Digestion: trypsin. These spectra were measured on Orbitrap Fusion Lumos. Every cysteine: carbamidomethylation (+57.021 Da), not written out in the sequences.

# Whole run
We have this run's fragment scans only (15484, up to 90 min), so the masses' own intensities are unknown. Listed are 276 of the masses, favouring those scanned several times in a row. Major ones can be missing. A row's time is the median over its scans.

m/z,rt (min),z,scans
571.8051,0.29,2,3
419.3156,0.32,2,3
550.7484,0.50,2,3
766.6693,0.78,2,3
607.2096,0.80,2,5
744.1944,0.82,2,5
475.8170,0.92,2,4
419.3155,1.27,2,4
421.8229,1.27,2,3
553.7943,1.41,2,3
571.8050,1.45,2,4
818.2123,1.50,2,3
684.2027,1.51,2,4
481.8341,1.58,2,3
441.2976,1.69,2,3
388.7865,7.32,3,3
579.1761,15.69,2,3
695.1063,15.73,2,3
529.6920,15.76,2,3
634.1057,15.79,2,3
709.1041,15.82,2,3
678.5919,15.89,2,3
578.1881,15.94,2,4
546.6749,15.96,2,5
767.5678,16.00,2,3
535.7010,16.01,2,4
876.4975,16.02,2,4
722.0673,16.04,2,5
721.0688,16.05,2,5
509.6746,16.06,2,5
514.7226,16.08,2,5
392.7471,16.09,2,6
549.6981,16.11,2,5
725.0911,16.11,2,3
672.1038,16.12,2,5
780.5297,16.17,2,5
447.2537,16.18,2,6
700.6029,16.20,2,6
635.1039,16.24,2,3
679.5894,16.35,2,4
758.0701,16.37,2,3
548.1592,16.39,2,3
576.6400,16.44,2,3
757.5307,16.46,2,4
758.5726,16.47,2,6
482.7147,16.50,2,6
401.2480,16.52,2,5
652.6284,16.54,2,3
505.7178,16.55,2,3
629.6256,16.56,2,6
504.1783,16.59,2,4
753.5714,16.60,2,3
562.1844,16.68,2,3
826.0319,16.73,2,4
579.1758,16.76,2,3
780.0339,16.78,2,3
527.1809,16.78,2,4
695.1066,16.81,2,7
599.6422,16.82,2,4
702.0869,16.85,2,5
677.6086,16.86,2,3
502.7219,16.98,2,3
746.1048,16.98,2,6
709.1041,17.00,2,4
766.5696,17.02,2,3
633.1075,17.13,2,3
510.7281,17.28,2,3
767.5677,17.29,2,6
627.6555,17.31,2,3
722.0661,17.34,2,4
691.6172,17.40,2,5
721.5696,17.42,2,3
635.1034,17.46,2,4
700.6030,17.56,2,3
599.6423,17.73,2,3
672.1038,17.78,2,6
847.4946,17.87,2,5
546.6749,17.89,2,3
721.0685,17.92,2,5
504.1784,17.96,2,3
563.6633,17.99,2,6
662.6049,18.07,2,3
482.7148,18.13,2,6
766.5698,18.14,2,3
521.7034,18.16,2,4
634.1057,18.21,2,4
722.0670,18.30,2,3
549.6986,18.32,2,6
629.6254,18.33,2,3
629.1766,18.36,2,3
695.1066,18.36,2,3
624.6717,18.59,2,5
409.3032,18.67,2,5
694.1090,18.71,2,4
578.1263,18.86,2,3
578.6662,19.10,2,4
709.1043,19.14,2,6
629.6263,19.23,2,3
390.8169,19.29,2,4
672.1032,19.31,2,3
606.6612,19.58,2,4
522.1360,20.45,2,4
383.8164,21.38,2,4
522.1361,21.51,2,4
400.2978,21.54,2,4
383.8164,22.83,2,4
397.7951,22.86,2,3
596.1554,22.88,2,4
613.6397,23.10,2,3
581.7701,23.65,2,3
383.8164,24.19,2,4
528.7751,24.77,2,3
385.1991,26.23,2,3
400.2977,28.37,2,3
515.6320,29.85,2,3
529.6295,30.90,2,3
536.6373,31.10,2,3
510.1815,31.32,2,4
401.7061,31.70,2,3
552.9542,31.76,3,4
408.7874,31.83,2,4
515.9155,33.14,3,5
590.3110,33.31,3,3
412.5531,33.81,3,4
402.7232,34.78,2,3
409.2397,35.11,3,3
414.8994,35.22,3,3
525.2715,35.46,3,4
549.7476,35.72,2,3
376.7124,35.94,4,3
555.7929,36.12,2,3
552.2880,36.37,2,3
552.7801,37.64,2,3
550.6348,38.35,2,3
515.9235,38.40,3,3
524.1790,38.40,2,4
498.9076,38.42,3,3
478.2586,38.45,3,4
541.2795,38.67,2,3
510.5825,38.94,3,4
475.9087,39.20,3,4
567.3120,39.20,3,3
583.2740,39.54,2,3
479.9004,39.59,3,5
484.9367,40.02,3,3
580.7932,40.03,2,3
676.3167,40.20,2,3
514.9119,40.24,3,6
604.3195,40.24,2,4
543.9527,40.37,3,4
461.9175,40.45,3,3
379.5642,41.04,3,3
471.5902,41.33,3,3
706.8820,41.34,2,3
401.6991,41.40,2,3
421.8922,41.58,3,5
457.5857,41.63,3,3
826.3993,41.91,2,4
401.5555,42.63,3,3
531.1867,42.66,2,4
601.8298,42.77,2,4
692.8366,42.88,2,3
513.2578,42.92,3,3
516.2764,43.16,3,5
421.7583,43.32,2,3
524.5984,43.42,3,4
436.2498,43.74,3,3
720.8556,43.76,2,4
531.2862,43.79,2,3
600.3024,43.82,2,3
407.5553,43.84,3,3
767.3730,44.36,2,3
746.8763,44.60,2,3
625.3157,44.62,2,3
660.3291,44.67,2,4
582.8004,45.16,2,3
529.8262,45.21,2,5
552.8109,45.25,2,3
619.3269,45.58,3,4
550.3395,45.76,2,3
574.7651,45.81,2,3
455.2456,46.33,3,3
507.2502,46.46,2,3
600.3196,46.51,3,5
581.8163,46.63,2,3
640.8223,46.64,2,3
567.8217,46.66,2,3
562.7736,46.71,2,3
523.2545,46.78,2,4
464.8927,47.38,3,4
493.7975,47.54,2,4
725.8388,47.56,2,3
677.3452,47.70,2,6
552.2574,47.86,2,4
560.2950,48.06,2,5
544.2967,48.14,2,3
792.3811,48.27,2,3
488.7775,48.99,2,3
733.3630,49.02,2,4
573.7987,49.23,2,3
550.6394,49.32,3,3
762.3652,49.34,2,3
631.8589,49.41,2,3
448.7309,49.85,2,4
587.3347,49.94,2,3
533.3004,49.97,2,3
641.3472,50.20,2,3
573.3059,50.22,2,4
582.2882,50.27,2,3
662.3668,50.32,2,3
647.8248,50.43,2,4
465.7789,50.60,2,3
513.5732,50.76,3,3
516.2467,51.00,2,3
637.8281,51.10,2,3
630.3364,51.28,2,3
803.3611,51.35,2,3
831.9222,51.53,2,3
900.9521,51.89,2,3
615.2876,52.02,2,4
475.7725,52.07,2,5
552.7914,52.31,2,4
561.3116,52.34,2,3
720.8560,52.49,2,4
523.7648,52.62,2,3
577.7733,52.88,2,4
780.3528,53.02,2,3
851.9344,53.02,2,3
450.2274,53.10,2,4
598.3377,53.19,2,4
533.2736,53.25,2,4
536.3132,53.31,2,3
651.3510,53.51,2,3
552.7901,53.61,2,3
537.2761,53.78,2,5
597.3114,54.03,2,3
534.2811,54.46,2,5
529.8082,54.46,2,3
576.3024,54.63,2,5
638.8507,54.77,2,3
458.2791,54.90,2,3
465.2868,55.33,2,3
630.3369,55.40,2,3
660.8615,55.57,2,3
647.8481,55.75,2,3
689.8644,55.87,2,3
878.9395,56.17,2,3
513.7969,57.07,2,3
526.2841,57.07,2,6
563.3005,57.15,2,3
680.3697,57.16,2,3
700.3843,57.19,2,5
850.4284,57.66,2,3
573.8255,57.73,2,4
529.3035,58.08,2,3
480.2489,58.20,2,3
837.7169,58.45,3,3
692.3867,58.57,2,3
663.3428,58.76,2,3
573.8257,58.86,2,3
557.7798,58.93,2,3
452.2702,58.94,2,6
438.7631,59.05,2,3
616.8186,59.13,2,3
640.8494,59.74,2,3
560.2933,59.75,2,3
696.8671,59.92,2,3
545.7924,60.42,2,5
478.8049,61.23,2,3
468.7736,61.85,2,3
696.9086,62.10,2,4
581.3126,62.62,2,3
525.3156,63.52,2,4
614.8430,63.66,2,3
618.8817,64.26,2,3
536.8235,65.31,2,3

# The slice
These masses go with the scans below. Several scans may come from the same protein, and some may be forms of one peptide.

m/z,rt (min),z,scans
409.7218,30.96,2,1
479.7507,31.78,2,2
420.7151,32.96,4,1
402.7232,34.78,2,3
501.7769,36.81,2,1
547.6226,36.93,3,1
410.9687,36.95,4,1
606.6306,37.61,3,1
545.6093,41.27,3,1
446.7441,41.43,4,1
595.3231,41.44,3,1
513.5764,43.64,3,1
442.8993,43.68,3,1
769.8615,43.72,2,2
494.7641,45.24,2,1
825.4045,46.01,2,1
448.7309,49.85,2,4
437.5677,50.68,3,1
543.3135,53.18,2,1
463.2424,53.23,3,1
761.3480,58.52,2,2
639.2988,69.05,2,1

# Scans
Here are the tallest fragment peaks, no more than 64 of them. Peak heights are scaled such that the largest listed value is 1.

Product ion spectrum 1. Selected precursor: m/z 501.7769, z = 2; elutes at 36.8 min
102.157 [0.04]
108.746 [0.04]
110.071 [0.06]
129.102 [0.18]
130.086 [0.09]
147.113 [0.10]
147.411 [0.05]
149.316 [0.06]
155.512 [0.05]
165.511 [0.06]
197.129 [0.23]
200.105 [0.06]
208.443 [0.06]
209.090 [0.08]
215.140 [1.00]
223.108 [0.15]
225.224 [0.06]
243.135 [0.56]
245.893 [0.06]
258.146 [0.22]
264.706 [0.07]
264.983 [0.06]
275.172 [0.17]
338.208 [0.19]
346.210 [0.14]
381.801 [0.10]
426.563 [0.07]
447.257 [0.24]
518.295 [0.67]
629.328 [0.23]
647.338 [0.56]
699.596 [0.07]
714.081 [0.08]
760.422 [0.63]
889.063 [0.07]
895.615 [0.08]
Candidate: ELLEATAQK (confident)
Fragment ions: 129.102 y1-H2O | 130.086 y1-NH3 | 147.113 y1 | 200.105 internal AQ | 215.140 a2 | 243.135 b2 | 258.146 y2-NH3 | 275.172 y2 | 338.208 b3-H2O | 346.210 y3 | 447.257 y4 | 518.295 y5 | 629.328 y6-H2O | 647.338 y6 | 760.422 y7

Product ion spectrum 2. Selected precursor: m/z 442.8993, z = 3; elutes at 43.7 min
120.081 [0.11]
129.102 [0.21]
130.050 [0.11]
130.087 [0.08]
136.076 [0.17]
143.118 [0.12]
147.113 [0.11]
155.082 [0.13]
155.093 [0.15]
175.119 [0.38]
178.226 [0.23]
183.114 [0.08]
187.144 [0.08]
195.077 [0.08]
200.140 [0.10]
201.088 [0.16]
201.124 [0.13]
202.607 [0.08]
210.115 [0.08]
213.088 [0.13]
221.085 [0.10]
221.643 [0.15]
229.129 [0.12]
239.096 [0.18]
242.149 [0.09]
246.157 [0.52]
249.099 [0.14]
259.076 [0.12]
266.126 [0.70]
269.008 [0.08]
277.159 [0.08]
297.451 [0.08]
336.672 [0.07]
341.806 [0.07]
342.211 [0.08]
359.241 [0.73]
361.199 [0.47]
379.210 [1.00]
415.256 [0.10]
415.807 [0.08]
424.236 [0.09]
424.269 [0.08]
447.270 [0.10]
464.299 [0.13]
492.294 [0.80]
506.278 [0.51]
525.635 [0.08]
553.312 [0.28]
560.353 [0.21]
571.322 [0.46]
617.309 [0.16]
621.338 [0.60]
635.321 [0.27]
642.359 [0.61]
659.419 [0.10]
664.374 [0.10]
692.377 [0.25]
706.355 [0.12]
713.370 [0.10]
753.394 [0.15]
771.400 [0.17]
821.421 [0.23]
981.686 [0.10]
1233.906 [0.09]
Candidate: HQLLEAEM(+15.99)LAR (confident)
Fragment ions: 175.119 y1 | 201.088 internal EA | 229.129 y2-NH3 | 242.149 internal QL | 246.157 y2 | 249.099 b2-NH3 | 266.126 b2 | 342.211 y3-NH3 | 359.241 y3 | 361.199 b3-H2O | 379.210 b3 | 464.299 a4 | 492.294 b4 | 506.278 y4 | 571.322 y5-CH4SO | 617.309 y5-H2O | 621.338 b5 | 635.321 y5 | 642.359 y6-CH4SO | 692.377 b6 | 706.355 y6 | 771.400 y7-CH4SO | 821.421 b7

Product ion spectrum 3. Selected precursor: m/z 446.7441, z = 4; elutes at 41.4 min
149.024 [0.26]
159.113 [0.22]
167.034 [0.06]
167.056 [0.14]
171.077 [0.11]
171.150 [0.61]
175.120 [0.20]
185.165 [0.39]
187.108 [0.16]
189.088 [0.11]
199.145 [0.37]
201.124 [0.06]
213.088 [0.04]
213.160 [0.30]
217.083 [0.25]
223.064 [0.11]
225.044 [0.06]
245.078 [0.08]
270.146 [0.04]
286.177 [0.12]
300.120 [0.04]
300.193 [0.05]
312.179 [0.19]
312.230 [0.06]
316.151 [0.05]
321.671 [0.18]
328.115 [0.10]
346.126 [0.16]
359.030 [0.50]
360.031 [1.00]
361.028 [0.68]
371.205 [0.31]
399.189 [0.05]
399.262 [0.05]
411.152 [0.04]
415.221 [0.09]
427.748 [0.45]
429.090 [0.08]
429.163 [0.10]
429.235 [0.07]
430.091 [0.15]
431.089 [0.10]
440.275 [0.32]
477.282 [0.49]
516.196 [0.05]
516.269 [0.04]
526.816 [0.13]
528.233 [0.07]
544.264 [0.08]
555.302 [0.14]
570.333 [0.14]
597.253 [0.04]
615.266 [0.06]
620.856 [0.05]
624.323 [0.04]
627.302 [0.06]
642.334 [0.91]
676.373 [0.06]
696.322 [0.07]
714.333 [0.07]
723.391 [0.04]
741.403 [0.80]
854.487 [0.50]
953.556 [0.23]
Candidate: VVTDETSVVLVSDKHR (confident)
Fragment ions: 159.113 internal SV-CO | 171.077 internal TS-H2O | 171.150 a2 | 175.120 y1 | 185.165 internal VL-CO | 187.108 internal SV | 189.088 internal TS | 199.145 b2 | 201.124 internal VT | 213.160 internal VL | 217.083 internal TD | 245.078 internal DE | 286.177 internal SVV | 300.193 b3 | 312.179 y2 | 312.230 internal VVL | 316.151 internal VTD | 321.671 y5++ | 328.115 internal TDE-H2O | 346.126 internal TDE | 371.205 y6++ | 399.262 internal SVVL | 415.221 b4 | 427.748 y7++ | 440.275 y3 | 477.282 y8++ | 516.269 a5 | 526.816 y9++ | 544.264 b5 | 555.302 y4 | 570.333 y10++ | 620.856 y11++ | 624.323 y5-H2O | 627.302 b6-H2O | 642.334 y5 | 676.373 y12-H2O++ | 714.333 b7-H2O | 723.391 y6-H2O | 741.403 y6 | 854.487 y7 | 953.556 y8

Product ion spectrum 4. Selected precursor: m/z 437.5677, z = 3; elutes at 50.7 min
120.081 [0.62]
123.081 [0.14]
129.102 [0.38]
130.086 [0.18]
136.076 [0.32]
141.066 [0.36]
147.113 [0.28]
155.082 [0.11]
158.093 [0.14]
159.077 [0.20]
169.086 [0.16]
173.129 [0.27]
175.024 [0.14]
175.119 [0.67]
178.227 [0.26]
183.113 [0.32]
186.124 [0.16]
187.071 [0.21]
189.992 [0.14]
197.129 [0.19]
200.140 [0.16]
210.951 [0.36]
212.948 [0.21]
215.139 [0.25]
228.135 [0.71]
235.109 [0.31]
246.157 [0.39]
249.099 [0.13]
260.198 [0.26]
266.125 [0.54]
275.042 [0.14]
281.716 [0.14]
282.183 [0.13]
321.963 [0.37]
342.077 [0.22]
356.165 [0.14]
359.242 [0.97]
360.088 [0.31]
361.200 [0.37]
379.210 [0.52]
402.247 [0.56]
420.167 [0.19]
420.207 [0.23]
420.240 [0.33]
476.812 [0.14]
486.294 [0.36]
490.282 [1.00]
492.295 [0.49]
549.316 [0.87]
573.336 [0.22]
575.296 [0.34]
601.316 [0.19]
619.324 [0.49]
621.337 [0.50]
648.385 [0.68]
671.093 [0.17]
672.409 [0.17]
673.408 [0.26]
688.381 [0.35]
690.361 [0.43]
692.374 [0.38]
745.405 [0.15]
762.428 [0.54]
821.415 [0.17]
Relative to scan 2, this peptide measures about 15.99 Da lighter. Shared peaks include that scan's b3, b4, b5, b6, b7, y1, y2 and y3. Moved by the same mass: that scan's y4 to 490.282, y5 to 619.324, y6 to 690.361.
Candidate: HQLLEAEMLAR (confident)
Fragment ions: 158.093 y1-NH3 | 175.119 y1 | 246.157 y2 | 249.099 b2-NH3 | 266.125 b2 | 359.242 y3 | 361.200 b3-H2O | 379.210 b3 | 490.282 y4 | 492.295 b4 | 601.316 y5-H2O | 619.324 y5 | 621.337 b5 | 690.361 y6 | 692.374 b6 | 821.415 b7

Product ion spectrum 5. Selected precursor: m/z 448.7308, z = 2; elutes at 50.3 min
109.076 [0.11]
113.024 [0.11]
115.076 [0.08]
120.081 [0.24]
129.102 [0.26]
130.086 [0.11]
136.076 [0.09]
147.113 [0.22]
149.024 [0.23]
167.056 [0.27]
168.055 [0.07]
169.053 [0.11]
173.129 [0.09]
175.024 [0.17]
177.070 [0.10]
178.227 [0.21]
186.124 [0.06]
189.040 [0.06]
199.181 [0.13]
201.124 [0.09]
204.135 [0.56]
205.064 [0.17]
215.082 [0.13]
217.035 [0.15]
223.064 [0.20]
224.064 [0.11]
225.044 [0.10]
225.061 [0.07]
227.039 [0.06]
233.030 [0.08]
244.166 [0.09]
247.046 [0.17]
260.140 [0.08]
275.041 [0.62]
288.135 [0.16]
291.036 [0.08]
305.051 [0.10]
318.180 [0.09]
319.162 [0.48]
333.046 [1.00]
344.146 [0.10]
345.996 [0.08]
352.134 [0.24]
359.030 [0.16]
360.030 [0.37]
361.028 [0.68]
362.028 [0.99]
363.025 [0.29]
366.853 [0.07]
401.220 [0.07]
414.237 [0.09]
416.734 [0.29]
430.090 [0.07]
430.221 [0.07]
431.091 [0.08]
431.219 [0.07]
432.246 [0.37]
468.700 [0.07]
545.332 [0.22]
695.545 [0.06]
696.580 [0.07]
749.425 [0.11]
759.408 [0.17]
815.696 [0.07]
Candidate: GM(+15.99)FDALVK (probable)
Fragment ions: 120.081 immonium F | 129.102 y1-H2O | 130.086 y1-NH3 | 147.113 y1 | 177.070 a2 | 205.064 b2 | 288.135 b3-CH4SO | 352.134 b3 | 416.734 p-CH4SO++ | 545.332 y5

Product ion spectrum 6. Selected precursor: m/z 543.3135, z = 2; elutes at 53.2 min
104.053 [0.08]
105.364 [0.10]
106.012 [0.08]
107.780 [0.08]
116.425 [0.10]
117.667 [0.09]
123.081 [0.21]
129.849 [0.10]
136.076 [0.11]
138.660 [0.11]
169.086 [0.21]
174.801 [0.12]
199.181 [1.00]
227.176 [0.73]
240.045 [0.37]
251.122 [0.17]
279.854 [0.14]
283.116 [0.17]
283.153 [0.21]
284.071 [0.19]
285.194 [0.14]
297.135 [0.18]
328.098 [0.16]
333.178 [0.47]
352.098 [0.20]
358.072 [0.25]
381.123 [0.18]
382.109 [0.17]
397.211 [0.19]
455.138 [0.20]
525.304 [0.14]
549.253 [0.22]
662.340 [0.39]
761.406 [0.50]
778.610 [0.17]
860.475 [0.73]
Candidate: IIAIDINGEK (possible)
Fragment ions: 199.181 a2 | 227.176 b2 | 333.178 y3
Probably mixed in: ILVVITDGEK [z=2] - 549.253 y5 | 662.340 y6 | 761.406 y7 | 860.475 y8

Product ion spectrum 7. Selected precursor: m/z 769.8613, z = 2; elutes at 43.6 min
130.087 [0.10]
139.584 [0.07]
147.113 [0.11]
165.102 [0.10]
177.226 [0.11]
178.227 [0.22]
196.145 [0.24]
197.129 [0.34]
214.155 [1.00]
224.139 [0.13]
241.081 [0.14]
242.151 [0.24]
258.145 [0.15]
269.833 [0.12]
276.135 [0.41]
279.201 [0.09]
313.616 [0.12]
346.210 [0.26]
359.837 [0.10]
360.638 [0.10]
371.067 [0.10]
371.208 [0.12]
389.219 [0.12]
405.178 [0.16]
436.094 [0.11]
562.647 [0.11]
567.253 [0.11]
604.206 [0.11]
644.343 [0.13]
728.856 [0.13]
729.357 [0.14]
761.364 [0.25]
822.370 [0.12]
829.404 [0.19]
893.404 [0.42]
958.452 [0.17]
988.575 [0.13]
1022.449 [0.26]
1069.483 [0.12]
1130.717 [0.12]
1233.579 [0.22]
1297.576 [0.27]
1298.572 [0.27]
Candidate: QIFQEADDM(+15.99)VAQK (confident)
Fragment ions: 130.087 y1-NH3 | 147.113 y1 | 214.155 a2 | 224.139 b2-H2O | 242.151 b2 | 258.145 y2-NH3 | 276.135 internal FQ | 346.210 y3 | 371.208 b3-H2O | 389.219 b3 | 405.178 internal FQE | 822.370 y7 | 829.404 y8-CH4SO | 893.404 y8 | 958.452 y9-CH4SO | 1022.449 y9 | 1233.579 y11-CH4SO | 1297.576 y11 | 1298.572 y11 iso1

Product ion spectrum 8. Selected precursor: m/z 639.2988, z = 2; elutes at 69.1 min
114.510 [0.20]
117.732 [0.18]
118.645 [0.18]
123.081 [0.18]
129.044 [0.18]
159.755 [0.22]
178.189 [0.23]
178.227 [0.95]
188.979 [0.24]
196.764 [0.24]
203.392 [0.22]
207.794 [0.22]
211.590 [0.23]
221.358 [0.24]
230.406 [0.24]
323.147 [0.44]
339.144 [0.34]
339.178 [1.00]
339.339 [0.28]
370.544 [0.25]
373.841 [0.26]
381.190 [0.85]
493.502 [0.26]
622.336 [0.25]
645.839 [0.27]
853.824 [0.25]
Candidate: KDHYDATYHK (possible)
Fragment ions: 381.190 b3

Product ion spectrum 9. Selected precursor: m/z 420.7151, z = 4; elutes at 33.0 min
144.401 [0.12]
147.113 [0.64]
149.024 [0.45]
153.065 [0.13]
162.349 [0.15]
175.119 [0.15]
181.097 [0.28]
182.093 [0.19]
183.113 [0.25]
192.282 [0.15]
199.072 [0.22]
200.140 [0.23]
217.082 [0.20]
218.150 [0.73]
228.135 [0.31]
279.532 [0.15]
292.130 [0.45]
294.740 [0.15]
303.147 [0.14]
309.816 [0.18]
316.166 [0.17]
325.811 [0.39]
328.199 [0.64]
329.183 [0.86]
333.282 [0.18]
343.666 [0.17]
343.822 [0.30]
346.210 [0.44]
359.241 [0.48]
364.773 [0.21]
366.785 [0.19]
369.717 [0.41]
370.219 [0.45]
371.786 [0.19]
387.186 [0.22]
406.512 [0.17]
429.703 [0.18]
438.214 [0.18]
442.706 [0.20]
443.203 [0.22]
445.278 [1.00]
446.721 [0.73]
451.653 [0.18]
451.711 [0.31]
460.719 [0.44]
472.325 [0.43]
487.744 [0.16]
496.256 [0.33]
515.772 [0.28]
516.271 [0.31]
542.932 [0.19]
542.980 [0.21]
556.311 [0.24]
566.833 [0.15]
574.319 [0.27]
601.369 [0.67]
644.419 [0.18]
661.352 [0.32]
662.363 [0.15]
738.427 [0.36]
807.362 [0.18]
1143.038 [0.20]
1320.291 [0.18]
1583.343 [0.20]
Candidate: YQKHESFVSEVQAK (confident)
Fragment ions: 147.113 y1 | 200.140 y2-H2O | 218.150 y2 | 292.130 b2 | 328.199 y3-H2O | 329.183 y3-NH3 | 343.666 b5++ | 346.210 y3 | 387.186 b6++ | 445.278 y4 | 451.711 b7-H2O++ | 460.719 b7++ | 556.311 y5-H2O | 574.319 y5 | 661.352 y6

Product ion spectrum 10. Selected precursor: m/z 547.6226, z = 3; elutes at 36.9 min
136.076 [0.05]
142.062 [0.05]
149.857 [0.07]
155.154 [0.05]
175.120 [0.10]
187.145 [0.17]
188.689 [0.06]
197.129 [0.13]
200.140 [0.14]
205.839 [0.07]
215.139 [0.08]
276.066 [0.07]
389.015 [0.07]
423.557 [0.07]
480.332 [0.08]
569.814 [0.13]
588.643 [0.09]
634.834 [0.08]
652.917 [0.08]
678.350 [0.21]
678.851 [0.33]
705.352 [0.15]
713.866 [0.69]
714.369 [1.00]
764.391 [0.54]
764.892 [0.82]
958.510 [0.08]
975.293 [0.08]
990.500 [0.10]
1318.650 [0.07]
Candidate: ITASMAHNREELLR (probable)
Fragment ions: 175.120 y1 | 187.145 a2 | 197.129 b2-H2O | 215.139 b2 | 634.834 y10++ | 678.350 y11++ | 678.851 y11++ iso1 | 705.352 y12-NH3++ | 713.866 y12++ | 714.369 y12++ iso1 | 764.391 y13++ | 764.892 y13++ iso1

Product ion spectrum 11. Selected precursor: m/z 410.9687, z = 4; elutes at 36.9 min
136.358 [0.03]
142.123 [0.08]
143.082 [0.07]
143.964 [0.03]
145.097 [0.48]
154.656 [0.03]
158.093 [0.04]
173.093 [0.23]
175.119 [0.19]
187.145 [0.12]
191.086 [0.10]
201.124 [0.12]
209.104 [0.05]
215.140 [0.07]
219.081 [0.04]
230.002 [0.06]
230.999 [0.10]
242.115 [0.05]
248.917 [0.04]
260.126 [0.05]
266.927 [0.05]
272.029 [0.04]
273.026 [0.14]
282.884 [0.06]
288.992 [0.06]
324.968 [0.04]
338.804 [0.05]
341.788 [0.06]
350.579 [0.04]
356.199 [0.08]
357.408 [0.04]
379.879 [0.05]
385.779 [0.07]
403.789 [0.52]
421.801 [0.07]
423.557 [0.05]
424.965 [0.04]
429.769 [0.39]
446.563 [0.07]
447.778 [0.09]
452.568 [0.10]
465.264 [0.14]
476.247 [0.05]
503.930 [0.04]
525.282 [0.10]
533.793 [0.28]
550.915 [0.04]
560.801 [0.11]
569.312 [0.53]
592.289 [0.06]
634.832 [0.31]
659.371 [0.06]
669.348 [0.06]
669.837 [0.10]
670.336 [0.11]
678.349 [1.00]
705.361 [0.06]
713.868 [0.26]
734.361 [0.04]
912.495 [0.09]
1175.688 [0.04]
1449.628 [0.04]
The same neutral mass as scan 10, in a different charge state and at about the same time. Recurring here: scan 10's b2, y1, y10++, y11++ and y12++.
Candidate: ITASMAHNREELLR (confident)
Fragment ions: 145.097 internal TA-CO | 158.093 y1-NH3 | 173.093 internal TA | 175.119 y1 | 187.145 a2 | 191.086 internal SM-CO | 209.104 internal AH | 215.140 b2 | 219.081 internal SM | 242.115 internal TAS-H2O | 260.126 internal TAS | 356.199 y8+++ | 379.879 y9+++ | 423.557 y10+++ | 452.568 y11+++ | 465.264 y7++ | 476.247 y12+++ | 525.282 y8-NH3++ | 533.793 y8++ | 560.801 y9-NH3++ | 569.312 y9++ | 634.832 y10++ | 659.371 y5 | 669.348 y11-H2O++ | 669.837 y11-NH3++ | 670.336 y11-NH3++ iso1 | 678.349 y11++ | 705.361 y12-NH3++ | 713.868 y12++ | 912.495 y7-NH3

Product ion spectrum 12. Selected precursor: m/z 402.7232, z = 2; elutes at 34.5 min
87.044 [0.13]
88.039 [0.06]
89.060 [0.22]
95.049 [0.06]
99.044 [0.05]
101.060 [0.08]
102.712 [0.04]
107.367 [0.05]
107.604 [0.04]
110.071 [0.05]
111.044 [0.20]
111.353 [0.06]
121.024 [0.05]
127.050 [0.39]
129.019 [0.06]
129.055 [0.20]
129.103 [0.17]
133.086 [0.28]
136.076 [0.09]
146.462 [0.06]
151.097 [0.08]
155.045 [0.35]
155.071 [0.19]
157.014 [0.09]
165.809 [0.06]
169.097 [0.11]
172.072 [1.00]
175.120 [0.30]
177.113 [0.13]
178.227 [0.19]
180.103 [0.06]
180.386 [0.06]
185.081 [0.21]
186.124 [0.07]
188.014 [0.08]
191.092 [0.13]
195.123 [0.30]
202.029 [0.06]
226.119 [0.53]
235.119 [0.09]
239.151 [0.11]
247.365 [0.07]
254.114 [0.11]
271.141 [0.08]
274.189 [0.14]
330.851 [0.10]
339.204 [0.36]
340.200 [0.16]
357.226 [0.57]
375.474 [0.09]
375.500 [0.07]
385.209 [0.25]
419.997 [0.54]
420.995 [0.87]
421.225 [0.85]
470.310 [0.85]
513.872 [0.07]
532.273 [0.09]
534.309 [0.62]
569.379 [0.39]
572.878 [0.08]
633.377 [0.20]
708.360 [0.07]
Candidate: GNVIM(+15.99)VR (confident)
Fragment ions: 155.045 b2-NH3 | 172.072 b2 | 175.120 y1 | 254.114 b3-NH3 | 271.141 b3 | 274.189 y2 | 357.226 y3-CH4SO | 421.225 y3 | 470.310 y4-CH4SO | 534.309 y4 | 569.379 y5-CH4SO | 633.377 y5

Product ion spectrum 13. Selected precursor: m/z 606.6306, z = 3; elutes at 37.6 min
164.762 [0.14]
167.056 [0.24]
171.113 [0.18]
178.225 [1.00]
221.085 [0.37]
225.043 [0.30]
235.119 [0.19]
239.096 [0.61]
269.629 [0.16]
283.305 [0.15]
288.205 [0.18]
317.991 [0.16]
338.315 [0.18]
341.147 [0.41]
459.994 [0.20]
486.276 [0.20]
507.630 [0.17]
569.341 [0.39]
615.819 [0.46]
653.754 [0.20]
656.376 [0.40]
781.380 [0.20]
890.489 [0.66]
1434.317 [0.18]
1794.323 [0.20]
Candidate: GLSSQDPQDPHSPPSLR (probable)
Fragment ions: 171.113 b2 | 288.205 y2 | 341.147 internal QDP | 569.341 y5 | 615.819 y11++ | 656.376 y6 | 890.489 y8

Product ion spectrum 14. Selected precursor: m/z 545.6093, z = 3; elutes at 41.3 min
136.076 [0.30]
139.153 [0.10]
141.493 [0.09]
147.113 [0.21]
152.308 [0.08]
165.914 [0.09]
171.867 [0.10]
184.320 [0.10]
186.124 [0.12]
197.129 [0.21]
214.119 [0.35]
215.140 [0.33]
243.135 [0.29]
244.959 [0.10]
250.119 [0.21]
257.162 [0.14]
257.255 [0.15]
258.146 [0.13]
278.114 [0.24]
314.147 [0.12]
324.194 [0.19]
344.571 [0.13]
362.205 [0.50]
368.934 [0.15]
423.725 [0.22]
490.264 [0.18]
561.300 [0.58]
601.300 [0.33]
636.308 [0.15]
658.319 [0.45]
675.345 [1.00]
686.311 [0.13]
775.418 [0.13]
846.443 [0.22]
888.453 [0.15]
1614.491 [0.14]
Candidate: ELVNYGANVNAQSQK (confident)
Fragment ions: 136.076 immonium Y | 147.113 y1 | 186.124 internal VN-CO | 214.119 internal VN | 215.140 a2 | 243.135 b2 | 250.119 internal NY-CO | 257.162 y2-H2O | 258.146 y2-NH3 | 278.114 internal NY | 314.147 internal NAQ | 324.194 b3-H2O | 362.205 y3 | 490.264 y4 | 561.300 y5 | 601.300 b5-H2O | 658.319 b6-H2O | 675.345 y6 | 888.453 y8

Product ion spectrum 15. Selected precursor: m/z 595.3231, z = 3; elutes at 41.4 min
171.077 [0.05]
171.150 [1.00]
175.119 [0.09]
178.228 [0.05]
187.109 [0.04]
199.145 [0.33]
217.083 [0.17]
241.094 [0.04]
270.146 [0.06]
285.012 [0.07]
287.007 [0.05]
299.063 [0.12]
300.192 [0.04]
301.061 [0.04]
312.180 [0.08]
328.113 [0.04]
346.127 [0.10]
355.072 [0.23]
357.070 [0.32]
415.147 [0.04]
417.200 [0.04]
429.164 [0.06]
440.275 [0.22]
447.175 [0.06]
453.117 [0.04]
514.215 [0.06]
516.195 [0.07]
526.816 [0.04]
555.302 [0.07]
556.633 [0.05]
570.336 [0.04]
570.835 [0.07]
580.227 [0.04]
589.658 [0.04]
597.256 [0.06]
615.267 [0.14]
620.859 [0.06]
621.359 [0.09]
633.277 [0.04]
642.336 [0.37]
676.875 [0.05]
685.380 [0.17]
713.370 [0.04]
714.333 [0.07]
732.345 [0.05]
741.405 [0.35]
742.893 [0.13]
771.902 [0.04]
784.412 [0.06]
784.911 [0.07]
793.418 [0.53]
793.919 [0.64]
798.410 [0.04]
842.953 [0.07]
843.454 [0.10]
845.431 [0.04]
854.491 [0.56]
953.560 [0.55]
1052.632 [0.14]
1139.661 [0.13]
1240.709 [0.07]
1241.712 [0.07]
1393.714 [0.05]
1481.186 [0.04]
The same neutral mass as scan 3, at another charge and at about the same time. Shared peaks include that scan's y4, y5, y6, y7, y8, y9++, y10++ and y11++.
Candidate: VVTDETSVVLVSDKHR (confident)
Fragment ions: 171.150 a2 | 175.119 y1 | 187.109 internal SV | 199.145 b2 | 217.083 internal TD | 300.192 b3 | 312.180 y2 | 328.113 internal TDE-H2O | 346.127 internal TDE | 417.200 internal ETSV | 440.275 y3 | 447.175 internal TDET | 526.816 y9++ | 555.302 y4 | 570.336 y10++ | 620.859 y11++ | 621.359 y11++ iso1 | 642.336 y5 | 685.380 y12++ | 714.333 b7-H2O | 732.345 b7 | 741.405 y6 | 742.893 y13++ | 784.412 y14-H2O++ | 784.911 y14-NH3++ | 793.418 y14++ | 793.919 y14++ iso1 | 842.953 y15++ | 843.454 y15++ iso1 | 854.491 y7 | 953.560 y8 | 1052.632 y9 | 1139.661 y10 | 1240.709 y11 | 1241.712 y11 iso1

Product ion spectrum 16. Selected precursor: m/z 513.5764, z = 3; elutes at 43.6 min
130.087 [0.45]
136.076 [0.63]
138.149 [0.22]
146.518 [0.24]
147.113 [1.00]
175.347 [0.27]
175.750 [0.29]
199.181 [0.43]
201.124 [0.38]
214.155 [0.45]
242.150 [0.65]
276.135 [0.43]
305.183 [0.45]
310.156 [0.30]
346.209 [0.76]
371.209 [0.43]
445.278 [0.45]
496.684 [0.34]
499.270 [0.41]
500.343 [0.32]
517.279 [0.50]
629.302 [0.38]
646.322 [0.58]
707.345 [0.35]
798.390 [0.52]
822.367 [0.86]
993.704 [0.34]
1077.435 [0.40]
Same neutral mass as scan 7, at another charge and at about the same time. The peaks in common include that scan's b2, y1, y3 and y7.
Candidate: QIFQEADDM(+15.99)VAQK (confident)
Fragment ions: 130.087 y1-NH3 | 147.113 y1 | 214.155 a2 | 242.150 b2 | 276.135 internal FQ | 346.209 y3 | 371.209 b3-H2O | 445.278 y4 | 499.270 b4-H2O | 517.279 b4 | 646.322 b5 | 707.345 y6 | 822.367 y7

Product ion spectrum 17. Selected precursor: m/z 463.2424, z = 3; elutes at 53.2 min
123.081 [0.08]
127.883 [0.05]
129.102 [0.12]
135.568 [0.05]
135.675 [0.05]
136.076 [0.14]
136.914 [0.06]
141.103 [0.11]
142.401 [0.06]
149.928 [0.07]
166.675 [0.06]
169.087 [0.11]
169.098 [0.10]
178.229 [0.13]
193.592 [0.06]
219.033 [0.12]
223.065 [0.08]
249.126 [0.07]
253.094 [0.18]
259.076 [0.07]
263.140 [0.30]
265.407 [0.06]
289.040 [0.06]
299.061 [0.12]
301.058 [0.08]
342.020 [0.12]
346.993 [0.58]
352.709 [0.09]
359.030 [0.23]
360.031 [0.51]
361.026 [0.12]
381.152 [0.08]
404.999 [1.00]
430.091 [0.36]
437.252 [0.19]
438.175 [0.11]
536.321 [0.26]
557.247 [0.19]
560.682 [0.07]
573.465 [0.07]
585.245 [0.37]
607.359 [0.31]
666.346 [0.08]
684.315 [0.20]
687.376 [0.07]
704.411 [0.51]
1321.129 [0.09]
Candidate: DHQGFVPAVYVR (confident)
Fragment ions: 136.076 immonium Y | 253.094 b2 | 352.709 y6++ | 381.152 b3 | 437.252 y3 | 438.175 b4 | 536.321 y4 | 557.247 a5 | 585.245 b5 | 607.359 y5 | 684.315 b6 | 704.411 y6

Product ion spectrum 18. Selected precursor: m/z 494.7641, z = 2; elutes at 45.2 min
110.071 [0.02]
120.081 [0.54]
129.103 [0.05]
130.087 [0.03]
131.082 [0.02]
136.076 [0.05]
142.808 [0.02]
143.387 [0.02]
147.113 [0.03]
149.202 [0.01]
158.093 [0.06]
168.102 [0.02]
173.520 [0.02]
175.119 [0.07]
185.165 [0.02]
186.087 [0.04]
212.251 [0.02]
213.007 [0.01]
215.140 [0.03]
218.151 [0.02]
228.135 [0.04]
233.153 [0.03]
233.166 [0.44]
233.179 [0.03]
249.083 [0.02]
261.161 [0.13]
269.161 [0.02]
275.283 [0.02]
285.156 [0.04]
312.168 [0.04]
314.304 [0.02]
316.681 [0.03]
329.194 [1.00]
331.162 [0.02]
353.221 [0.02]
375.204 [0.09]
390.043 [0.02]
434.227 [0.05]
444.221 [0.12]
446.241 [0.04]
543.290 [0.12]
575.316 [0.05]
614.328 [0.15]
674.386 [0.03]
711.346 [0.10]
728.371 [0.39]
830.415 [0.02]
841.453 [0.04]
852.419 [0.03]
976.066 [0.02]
Candidate: FLNAVDPGR (confident)
Fragment ions: 120.081 immonium F | 158.093 y1-NH3 | 175.119 y1 | 186.087 internal NA | 228.135 internal LN | 233.166 a2 | 261.161 b2 | 285.156 internal NAV | 312.168 y3-NH3 | 329.194 y3 | 375.204 b3 | 444.221 y4 | 446.241 b4 | 543.290 y5 | 614.328 y6 | 711.346 y7-NH3 | 728.371 y7 | 841.453 y8

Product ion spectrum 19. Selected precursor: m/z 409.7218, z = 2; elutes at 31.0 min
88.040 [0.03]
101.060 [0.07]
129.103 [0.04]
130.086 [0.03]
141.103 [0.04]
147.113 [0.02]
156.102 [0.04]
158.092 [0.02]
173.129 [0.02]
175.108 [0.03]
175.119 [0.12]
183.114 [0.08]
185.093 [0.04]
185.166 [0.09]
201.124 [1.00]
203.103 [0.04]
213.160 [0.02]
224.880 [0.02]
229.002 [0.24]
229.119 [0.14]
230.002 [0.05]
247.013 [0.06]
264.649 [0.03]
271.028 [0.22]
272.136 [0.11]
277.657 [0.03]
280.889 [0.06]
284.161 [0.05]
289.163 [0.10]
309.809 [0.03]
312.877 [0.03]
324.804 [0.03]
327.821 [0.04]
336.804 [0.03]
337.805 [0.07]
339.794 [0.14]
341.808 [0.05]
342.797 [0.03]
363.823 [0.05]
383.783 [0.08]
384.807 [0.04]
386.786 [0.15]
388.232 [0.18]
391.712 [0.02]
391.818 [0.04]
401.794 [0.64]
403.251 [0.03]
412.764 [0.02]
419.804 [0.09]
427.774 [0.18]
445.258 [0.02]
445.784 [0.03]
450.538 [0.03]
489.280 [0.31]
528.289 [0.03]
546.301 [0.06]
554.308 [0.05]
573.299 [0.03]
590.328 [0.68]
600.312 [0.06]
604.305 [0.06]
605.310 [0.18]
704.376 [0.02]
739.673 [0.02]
Candidate: DLTTVNR (probable)
Fragment ions: 88.040 a1 | 158.092 y1-NH3 | 175.108 internal TT-CO | 175.119 y1 | 185.093 internal TT-H2O | 201.124 a2 | 203.103 internal TT | 229.119 b2 | 272.136 y2-NH3 | 289.163 y2 | 388.232 y3 | 489.280 y4 | 573.299 y5-NH3 | 590.328 y5

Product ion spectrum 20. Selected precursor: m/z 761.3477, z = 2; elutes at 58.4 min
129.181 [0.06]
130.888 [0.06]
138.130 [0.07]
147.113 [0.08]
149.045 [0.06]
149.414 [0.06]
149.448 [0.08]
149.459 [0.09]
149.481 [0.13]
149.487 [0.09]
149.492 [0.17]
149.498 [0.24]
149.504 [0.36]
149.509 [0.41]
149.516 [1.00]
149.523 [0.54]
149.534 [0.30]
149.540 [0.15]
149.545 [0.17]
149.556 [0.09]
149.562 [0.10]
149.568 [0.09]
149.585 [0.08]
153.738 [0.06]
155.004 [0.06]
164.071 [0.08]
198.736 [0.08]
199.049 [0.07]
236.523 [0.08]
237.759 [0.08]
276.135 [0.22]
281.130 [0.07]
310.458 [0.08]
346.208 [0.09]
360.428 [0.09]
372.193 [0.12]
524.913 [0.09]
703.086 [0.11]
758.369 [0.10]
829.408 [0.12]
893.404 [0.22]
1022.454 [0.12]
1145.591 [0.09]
Compared with scan 7, this peptide measures about 17.03 Da lighter. Recurring here: that scan's y1, y3, y8 and y9. Moved by the same mass: that scan's b3 to 372.193.
Candidate: (-17.03)-QIFQEADDM(+15.99)VAQK (probable)
Fragment ions: 147.113 y1 | 346.208 y3 | 372.193 b3 | 758.369 y7-CH4SO | 829.408 y8-CH4SO | 893.404 y8 | 1022.454 y9

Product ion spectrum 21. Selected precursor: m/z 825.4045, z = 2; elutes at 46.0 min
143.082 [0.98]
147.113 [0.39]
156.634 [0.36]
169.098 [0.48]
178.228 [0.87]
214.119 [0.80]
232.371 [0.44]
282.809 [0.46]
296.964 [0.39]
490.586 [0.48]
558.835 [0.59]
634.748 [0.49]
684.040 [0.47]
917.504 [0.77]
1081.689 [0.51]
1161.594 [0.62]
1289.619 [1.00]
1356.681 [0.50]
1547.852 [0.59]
Candidate: AAAFEDQENETVVVK (probable)
Fragment ions: 143.082 b2 | 147.113 y1 | 214.119 b3 | 917.504 y8 | 1289.619 y11

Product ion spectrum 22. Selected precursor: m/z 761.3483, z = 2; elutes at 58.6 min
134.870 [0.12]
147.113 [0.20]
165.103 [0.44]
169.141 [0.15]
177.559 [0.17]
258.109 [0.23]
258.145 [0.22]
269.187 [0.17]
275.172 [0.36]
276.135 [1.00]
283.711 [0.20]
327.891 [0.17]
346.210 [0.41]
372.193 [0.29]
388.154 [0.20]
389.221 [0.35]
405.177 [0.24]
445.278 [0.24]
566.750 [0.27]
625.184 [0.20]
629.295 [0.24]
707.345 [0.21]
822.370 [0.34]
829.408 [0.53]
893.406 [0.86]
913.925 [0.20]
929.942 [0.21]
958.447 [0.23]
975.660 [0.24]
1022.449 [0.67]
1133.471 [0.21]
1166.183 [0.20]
Same precursor as scan 20 and at about the same time. The peaks in common include that scan's b3, y1, y3, y8 and y9.
Candidate: (-17.03)-QIFQEADDM(+15.99)VAQK (confident)
Fragment ions: 147.113 y1 | 258.109 internal QE | 258.145 y2-NH3 | 275.172 y2 | 276.135 internal FQ | 346.210 y3 | 372.193 b3 | 389.221 internal IFQ | 405.177 internal FQE | 445.278 y4 | 566.750 y10-H2O++ | 629.295 b5 | 707.345 y6 | 822.370 y7 | 829.408 y8-CH4SO | 893.406 y8 | 958.447 y9-CH4SO | 1022.449 y9 | 1133.471 y10-NH3

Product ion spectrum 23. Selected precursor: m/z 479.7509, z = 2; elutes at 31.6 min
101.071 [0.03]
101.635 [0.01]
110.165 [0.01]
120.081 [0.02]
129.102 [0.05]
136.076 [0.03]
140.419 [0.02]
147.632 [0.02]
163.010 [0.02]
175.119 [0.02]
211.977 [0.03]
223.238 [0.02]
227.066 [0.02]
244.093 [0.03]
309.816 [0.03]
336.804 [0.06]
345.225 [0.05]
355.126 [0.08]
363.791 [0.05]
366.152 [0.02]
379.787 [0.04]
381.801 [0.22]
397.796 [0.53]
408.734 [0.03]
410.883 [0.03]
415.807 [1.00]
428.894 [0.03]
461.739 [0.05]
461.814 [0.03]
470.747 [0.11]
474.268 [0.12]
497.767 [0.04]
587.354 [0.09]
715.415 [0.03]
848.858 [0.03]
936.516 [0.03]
Candidate: ENQEILGR (likely)
Fragment ions: 101.071 immonium Q | 175.119 y1 | 227.066 b2-NH3 | 244.093 b2 | 345.225 y3 | 355.126 b3-NH3 | 470.747 p-H2O++ | 587.354 y5 | 715.415 y6

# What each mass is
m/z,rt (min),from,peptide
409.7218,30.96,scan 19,DLTTVNR
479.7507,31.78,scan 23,ENQEILGR (uncertain)
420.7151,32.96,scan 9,YQKHESFVSEVQAK
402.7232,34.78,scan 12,GNVIM(+15.99)VR
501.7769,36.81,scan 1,ELLEATAQK
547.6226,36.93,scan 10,ITASMAHNREELLR
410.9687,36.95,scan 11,ITASMAHNREELLR
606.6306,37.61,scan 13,GLSSQDPQDPHSPPSLR
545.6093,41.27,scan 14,ELVNYGANVNAQSQK
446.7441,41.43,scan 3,VVTDETSVVLVSDKHR
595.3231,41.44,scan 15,VVTDETSVVLVSDKHR
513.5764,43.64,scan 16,QIFQEADDM(+15.99)VAQK
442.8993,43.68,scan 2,HQLLEAEM(+15.99)LAR
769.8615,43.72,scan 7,QIFQEADDM(+15.99)VAQK
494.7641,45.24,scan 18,FLNAVDPGR
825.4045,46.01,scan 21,AAAFEDQENETVVVK
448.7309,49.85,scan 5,GM(+15.99)FDALVK
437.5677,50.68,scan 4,HQLLEAEMLAR
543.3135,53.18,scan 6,IIAIDINGEK (uncertain)
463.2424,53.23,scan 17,DHQGFVPAVYVR
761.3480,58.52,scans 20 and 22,(-17.03)-QIFQEADDM(+15.99)VAQK
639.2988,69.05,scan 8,KDHYDATYHK (uncertain)